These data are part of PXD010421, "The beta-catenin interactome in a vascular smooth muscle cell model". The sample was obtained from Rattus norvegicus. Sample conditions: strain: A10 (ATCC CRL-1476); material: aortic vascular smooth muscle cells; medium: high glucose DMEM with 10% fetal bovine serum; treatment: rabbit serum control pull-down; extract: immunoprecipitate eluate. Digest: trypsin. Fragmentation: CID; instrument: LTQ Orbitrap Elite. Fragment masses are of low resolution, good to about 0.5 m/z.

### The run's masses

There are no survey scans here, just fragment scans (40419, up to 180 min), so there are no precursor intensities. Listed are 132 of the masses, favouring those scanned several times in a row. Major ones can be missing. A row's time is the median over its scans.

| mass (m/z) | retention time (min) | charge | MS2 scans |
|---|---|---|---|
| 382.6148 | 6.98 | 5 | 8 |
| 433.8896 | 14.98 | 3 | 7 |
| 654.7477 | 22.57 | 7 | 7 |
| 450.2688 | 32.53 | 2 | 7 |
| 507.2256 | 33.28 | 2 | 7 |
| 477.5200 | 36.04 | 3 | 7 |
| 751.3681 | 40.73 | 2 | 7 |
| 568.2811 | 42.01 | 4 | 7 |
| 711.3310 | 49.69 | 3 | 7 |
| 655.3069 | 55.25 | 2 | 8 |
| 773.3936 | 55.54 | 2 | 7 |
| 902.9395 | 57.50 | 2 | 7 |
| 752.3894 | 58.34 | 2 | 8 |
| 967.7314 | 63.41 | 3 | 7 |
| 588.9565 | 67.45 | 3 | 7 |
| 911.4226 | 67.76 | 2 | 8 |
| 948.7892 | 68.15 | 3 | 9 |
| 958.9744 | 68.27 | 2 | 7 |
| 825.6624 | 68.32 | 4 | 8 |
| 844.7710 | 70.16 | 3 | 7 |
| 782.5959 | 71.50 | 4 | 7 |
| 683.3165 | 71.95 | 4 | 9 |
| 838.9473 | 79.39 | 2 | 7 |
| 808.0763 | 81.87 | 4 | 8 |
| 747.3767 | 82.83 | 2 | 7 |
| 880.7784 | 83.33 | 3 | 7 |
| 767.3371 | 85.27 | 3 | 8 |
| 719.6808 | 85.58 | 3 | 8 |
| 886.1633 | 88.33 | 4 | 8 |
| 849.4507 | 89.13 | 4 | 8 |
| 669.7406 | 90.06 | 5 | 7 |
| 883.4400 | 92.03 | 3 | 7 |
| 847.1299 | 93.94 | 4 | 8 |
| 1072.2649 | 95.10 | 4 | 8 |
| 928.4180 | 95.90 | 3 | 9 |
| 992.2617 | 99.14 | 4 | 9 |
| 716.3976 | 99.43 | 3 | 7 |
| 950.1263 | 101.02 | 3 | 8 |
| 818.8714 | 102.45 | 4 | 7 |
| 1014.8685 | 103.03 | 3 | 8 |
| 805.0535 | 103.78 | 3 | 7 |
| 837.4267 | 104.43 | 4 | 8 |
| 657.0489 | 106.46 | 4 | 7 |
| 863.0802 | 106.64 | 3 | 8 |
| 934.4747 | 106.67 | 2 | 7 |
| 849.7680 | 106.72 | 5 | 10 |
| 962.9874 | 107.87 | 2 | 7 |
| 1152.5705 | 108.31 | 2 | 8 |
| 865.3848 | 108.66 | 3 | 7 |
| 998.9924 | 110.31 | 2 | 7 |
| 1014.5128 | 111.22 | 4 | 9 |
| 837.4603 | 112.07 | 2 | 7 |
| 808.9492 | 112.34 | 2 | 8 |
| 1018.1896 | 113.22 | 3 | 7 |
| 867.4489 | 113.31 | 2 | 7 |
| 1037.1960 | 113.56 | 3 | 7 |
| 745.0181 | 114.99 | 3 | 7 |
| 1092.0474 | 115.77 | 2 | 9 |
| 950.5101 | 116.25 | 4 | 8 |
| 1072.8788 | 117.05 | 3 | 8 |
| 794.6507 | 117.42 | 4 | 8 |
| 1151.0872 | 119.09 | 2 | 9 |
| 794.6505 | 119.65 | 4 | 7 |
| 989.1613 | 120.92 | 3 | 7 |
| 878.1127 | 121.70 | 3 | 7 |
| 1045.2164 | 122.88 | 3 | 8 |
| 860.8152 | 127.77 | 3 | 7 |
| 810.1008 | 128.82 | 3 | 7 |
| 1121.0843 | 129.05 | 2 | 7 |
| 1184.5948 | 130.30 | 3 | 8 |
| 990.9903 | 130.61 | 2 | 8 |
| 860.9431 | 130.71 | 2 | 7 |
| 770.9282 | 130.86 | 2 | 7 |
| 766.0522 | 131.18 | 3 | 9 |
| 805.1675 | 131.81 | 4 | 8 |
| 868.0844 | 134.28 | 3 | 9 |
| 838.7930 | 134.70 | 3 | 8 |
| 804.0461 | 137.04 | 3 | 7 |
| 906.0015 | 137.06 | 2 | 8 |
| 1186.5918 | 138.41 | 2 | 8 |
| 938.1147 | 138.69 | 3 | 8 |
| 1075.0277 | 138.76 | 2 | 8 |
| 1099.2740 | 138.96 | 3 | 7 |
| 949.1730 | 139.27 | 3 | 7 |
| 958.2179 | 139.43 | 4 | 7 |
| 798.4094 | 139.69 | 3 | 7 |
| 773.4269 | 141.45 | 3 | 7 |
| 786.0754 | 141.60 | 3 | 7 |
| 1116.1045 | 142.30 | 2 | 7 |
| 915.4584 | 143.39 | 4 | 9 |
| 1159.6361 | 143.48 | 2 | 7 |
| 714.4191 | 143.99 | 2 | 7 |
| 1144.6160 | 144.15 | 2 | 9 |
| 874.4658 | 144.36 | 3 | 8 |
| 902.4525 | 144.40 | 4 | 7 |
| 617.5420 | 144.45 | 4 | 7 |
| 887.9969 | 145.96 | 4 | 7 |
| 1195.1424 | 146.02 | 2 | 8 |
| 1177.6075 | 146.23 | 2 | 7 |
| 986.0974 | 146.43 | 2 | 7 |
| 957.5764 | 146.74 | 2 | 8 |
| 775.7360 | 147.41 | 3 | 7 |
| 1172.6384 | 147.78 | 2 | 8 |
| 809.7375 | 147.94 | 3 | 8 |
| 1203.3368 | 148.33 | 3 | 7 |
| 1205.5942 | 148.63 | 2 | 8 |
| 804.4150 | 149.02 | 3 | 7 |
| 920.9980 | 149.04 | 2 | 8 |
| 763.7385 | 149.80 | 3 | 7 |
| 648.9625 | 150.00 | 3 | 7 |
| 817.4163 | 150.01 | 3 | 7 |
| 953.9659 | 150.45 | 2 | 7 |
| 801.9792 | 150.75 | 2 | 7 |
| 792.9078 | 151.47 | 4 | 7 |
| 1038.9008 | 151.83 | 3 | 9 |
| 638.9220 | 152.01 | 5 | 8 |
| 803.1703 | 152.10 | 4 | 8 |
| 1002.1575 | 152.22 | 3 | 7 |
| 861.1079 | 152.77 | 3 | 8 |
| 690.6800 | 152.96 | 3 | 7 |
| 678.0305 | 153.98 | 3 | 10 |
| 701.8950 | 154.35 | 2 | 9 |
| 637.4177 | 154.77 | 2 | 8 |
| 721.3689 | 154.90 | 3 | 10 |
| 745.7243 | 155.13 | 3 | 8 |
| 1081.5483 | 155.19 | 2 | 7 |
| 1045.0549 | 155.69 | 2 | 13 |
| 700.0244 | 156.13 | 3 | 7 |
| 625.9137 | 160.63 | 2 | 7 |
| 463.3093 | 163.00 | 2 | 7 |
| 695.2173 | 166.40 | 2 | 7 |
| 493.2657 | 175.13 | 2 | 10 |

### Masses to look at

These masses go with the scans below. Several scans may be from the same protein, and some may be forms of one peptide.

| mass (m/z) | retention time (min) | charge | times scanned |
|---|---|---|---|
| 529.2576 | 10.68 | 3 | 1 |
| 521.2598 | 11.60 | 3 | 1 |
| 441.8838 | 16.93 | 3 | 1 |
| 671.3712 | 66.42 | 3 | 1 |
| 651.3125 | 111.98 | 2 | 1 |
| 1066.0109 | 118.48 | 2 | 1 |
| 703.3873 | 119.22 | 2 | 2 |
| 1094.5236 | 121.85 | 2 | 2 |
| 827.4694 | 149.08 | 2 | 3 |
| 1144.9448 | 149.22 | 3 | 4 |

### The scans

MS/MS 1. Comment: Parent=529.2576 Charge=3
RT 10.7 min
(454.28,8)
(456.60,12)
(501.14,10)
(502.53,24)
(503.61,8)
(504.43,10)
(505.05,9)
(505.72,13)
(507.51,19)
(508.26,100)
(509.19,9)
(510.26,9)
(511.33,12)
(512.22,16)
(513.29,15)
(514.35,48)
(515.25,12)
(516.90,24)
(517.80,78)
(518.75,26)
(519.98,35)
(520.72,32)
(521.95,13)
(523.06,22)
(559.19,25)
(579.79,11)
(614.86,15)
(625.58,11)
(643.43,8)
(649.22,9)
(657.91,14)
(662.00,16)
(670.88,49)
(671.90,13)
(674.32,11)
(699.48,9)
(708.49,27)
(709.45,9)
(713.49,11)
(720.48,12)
Best candidate: [Carbamidomethyl]-ITRPGNTDDPSGGNK [probable, 85%]
Source protein: Heterogeneous nuclear ribonucleoprotein L-like (Hnrnpll, A0ABK0M262)
Fragment matches: 514.35 (b9++), 708.49 (y14++), 559.19 (y6), 657.91 (y13++), 720.48 (b14++), 674.32 (y7), 579.79 (y12++)

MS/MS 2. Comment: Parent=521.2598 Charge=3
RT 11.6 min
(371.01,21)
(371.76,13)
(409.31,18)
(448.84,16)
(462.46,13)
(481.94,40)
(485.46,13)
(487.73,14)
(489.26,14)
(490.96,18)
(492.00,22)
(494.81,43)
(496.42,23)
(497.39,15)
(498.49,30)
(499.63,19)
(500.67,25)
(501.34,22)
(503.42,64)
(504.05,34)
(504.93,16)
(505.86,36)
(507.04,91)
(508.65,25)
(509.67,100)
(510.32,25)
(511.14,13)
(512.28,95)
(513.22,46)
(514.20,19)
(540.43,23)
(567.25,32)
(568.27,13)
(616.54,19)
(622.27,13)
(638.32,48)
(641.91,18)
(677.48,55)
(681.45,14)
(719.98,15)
Best candidate: AHAGQVTC[Carbamidomethyl]VAASPHR [confident, 99%]
Source protein: Methylosome protein WDR77 (Wdr77, Q4QR85)
Fragment matches: 677.48 (y13++), 638.32 (y6), 567.25 (y5), 498.49 (b10++), 496.42 (y4), 409.31 (y3), 641.91 (y12++), 568.27 (y5 13C)

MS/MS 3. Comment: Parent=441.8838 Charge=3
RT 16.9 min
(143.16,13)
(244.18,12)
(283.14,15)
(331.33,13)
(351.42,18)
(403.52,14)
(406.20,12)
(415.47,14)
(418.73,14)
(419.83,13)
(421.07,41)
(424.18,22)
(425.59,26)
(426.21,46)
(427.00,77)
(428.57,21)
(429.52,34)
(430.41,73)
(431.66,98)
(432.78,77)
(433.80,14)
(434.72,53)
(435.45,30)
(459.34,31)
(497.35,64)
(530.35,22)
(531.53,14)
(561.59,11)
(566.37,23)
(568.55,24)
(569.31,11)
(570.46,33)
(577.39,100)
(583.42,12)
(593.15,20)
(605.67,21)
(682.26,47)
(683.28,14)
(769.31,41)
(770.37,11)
Best candidate: [Carbamidomethyl]-IC[Carbamidomethyl]DFSNASKPK [likely, 80%]
Source protein: Peroxisomal multifunctional enzyme type 2 (Hsd17b4, P97852), if the peptide is right
Fragment matches: 577.39 (y10++), 497.35 (y9++), 459.34 (y4), 530.35 (y5), 424.18 (b7-H2O++), 593.15 (b4), 331.33 (b2), 143.16 (a1), 244.18 (y2)

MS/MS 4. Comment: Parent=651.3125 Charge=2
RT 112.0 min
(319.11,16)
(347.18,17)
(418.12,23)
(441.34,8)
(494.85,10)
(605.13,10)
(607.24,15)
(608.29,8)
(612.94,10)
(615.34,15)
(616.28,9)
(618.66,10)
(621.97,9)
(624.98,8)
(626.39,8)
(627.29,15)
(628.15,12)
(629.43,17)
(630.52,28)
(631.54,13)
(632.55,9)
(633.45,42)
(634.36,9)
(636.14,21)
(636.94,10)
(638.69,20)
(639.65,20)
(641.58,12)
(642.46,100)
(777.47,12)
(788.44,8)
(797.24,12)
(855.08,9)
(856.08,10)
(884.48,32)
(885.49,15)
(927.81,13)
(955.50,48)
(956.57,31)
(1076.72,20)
Best candidate: C[Carbamidomethyl]WAGSLWFFK [probable, 90%]
Source protein: Methylosome protein WDR77 (Wdr77, Q4QR85)
Fragment matches: 642.46 (precursor-H2O++), 955.50 (y8), 884.48 (y7), 956.57 (y8 13C), 418.12 (b3), 347.18 (b2), 319.11 (a2), 885.49 (y7 13C), 627.29 (y4), 441.34 (y3)

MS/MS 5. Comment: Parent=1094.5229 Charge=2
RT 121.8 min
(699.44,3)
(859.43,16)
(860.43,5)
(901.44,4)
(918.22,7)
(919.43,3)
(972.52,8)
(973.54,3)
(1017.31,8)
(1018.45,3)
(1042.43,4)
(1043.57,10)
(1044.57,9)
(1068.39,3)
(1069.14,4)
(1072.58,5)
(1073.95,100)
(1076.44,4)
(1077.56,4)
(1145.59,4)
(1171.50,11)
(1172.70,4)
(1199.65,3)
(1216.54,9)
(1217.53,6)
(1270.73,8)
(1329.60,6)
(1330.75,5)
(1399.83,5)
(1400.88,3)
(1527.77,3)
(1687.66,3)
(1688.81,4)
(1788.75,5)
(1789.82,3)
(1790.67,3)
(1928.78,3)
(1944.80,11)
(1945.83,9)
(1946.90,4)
Best candidate: [Carbamidomethyl]-NSEIC[Carbamidomethyl]QEVQAIC[Carbamidomethyl]DALGVPK [likely, 65%]
Source protein: Family with sequence similarity 98, member B (Fam98b, D4AE02), if the peptide is right
Fragment matches: 859.43 (y8), 1944.80 (b17), 1171.50 (y11), 1043.57 (y10), 1216.54 (b10), 1945.83 (b17 13C), 972.52 (y9), 1017.31 (b8), 1270.73 (y12), 918.22 (b7), 1217.53 (b10 13C), 1329.60 (b11), 1330.75 (b11 13C), 1788.75 (b15), 860.43 (y8 13C), 1399.83 (y13), 1688.81 (y15 13C), 1145.59 (b9), 1527.77 (y14), 1687.66 (y15), 699.44 (y7), 973.54 (y9 13C), 1018.45 (b8 13C), 1400.88 (y13 13C), 1789.82 (b15 13C)

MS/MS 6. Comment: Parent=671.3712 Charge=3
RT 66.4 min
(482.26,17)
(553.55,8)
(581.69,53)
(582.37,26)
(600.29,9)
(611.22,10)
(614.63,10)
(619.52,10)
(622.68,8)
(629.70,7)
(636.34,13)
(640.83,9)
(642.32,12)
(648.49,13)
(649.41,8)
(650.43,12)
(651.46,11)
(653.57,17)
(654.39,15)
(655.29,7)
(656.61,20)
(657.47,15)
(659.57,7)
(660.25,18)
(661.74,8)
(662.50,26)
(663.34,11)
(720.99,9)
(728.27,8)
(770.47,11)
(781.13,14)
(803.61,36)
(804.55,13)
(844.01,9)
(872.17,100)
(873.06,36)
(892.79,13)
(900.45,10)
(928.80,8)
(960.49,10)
Best candidate: [Carbamidomethyl]-VLHGEQYLELYKPLPR [unlikely, 20%] / VLH[Carbamidomethyl]GEQYLELYKPLPR [unlikely, 10%]
The doubt is over which residue is modified.
Source protein: Peroxisomal multifunctional enzyme type 2 (Hsd17b4, P97852), if the peptide is right
Fragment matches, assuming the first: 872.17 (y14++), 581.69 (y14+++), 803.61 (y13++), 482.26 (y4), 928.80 (y15++)

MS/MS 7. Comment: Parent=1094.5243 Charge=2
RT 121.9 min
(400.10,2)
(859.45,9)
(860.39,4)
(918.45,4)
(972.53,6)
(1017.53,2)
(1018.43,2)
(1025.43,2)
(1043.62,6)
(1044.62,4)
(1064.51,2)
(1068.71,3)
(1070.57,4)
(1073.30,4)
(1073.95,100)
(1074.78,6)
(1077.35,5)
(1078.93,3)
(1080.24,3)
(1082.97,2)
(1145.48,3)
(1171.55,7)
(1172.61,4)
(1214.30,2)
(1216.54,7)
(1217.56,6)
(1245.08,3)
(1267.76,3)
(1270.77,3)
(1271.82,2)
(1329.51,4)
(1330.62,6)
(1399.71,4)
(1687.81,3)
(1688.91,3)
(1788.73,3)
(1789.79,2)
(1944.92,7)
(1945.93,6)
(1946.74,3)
Best candidate: [Carbamidomethyl]-NSEIC[Carbamidomethyl]QEVQAIC[Carbamidomethyl]DALGVPK [likely, 70%]
Source protein: Family with sequence similarity 98, member B (Fam98b, D4AE02), if the peptide is right
Fragment matches: 859.45 (y8), 1216.54 (b10), 1171.55 (y11), 1944.92 (b17), 972.53 (y9), 1945.93 (b17 13C), 1043.62 (y10), 1217.56 (b10 13C), 860.39 (y8 13C), 1329.51 (b11), 1399.71 (y13), 1044.62 (y10 13C), 1172.61 (y11 13C), 918.45 (b7), 1688.91 (y15 13C), 1788.73 (b15), 1687.81 (y15), 1270.77 (y12), 1145.48 (b9), 1017.53 (b8), 1789.79 (b15 13C), 1271.82 (y12 13C)

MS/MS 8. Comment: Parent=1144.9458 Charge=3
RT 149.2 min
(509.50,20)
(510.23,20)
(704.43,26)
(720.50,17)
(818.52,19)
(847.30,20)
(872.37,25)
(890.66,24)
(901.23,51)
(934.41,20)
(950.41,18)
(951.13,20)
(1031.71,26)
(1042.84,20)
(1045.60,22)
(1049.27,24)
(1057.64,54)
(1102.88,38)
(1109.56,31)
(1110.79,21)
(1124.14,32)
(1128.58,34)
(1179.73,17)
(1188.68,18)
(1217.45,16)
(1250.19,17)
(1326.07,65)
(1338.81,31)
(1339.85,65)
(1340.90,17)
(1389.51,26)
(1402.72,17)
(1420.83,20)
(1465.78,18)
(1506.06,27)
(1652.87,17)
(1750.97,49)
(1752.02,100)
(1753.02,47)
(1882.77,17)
Best candidate: QSPAQVIPLADYYIIAGVIYQAPDLGSVINSR isolated at M+1 [unlikely, 35%] / QSPAQVIPLADYYIIAGVIYQ[Deamidated]APDLGSVINSR [unlikely, 25%]
Deamidation and a 13C precursor both add about 1 Da.
Source protein: Mediator of RNA polymerase II transcription subunit 6 (Med6, A0ABZ3NNJ8), if the peptide is right
Fragment matches, assuming the first: 1057.64 (y10), 901.23 (b17++), 1128.58 (y11), 872.37 (b16++), 934.41 (b9), 950.41 (b18++), 1652.87 (y31++)

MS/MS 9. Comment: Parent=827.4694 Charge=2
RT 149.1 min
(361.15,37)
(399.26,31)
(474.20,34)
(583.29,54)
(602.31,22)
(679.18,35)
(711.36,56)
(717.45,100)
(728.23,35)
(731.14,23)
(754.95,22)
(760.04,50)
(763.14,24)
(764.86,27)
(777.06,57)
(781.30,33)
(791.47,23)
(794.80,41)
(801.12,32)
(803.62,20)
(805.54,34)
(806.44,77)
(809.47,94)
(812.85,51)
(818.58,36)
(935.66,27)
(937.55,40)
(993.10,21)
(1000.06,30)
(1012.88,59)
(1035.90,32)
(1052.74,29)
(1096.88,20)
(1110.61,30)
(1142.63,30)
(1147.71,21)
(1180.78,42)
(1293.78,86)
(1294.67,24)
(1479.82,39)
Best candidate: [Carbamidomethyl]-VLELAQLLDQIWR [likely, 75%]
Source protein: Cleavage and polyadenylation specificity factor subunit 2 (Cpsf2, A0A0G2KA08), if the peptide is right
Fragment matches: 717.45 (y5), 1293.78 (b11), 806.44 (b7-H2O), 711.36 (b6), 583.29 (b5), 1180.78 (b10), 937.55 (b8), 1479.82 (b12), 361.15 (y2), 818.58 (precursor-H2O++), 474.20 (y3), 399.26 (b3), 1142.63 (y9), 1052.74 (b9), 1294.67 (b11 13C), 602.31 (y4)

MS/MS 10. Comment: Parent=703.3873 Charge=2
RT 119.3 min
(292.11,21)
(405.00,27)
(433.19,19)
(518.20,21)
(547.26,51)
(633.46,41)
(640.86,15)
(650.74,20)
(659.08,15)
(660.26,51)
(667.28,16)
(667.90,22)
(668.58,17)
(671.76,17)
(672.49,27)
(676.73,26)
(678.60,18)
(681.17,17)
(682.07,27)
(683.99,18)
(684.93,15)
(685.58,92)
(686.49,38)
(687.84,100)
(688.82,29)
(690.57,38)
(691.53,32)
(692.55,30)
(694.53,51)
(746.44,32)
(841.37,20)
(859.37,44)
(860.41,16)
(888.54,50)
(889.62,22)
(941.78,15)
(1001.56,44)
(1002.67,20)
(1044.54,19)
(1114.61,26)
Best candidate: [Carbamidomethyl]-VIYRALDELEK [unlikely, 25%] / STFSPLLLGSQQK [unlikely, 10%]
Another sequence also explains some of the peaks.
Source protein: RCG23964 (rCG_23964, A6JWE0), if the peptide is right
Fragment matches, assuming the first: 660.26 (b5), 694.53 (precursor-H2O++), 888.54 (b7), 633.46 (y5), 746.44 (y6), 889.62 (b7 13C), 518.20 (y4), 433.19 (b3)

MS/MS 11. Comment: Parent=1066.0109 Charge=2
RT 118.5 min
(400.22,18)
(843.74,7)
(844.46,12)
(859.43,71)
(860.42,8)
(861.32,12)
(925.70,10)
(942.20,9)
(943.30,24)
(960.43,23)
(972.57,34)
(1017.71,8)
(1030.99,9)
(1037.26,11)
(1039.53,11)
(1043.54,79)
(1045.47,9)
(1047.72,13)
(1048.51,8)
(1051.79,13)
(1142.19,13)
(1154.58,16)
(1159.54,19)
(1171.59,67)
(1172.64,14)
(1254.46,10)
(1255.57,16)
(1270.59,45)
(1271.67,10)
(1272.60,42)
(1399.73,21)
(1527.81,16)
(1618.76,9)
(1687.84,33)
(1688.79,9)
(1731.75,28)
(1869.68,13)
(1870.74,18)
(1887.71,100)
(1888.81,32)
Best candidate: NSEIC[Carbamidomethyl]QEVQAIC[Carbamidomethyl]DALGVPK [confident, 99%]
Source protein: Family with sequence similarity 98, member B (Fam98b, D4AE02)
Fragment matches: 1887.71 (b17), 1043.54 (y10), 859.43 (y8), 1171.59 (y11), 1270.59 (y12), 1272.60 (b11), 972.57 (y9), 1687.84 (y15), 1888.81 (b17 13C), 1731.75 (b15), 943.30 (b8-NH3), 960.43 (b8), 1399.73 (y13), 1159.54 (b10), 400.22 (y4), 1870.74 (b17-NH3), 1255.57 (b11-NH3), 1154.58 (y11-NH3), 1527.81 (y14), 1172.64 (y11 13C), 861.32 (b7), 844.46 (y15++), 1271.67 (y12 13C), 1618.76 (b14), 1688.79 (y15 13C), 860.42 (y8 13C)

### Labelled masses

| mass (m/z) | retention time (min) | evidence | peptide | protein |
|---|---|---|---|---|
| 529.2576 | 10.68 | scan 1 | [Carbamidomethyl]-ITRPGNTDDPSGGNK | Hnrnpll |
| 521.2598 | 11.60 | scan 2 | AHAGQVTC[Carbamidomethyl]VAASPHR | Wdr77 |
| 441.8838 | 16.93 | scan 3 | [Carbamidomethyl]-IC[Carbamidomethyl]DFSNASKPK (uncertain) | Hsd17b4, if the peptide is right |
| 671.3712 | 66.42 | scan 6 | [Carbamidomethyl]-VLHGEQYLELYKPLPR (only a guess) | Hsd17b4, if the peptide is right |
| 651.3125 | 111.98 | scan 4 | C[Carbamidomethyl]WAGSLWFFK | Wdr77 |
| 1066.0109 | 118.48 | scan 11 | NSEIC[Carbamidomethyl]QEVQAIC[Carbamidomethyl]DALGVPK | Fam98b |
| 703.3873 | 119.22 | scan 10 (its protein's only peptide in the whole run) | [Carbamidomethyl]-VIYRALDELEK (only a guess) | RCG23964 (A6JWE0), if the peptide is right (rests on one peptide) |
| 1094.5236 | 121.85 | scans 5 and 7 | [Carbamidomethyl]-NSEIC[Carbamidomethyl]QEVQAIC[Carbamidomethyl]DALGVPK (uncertain) | Fam98b, if the peptide is right |
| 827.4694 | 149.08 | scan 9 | [Carbamidomethyl]-VLELAQLLDQIWR (uncertain) | Cpsf2, if the peptide is right |
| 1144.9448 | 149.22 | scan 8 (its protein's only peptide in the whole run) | QSPAQVIPLADYYIIAGVIYQAPDLGSVINSR isolated at M+1 (only a guess) | Med6, if the peptide is right (rests on one peptide) |

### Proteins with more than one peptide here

- Scans 2 and 4: 2 peptides of Methylosome protein WDR77 (Wdr77, Q4QR85). These scans cover residues 53-62 and 165-179 of its 342 residues.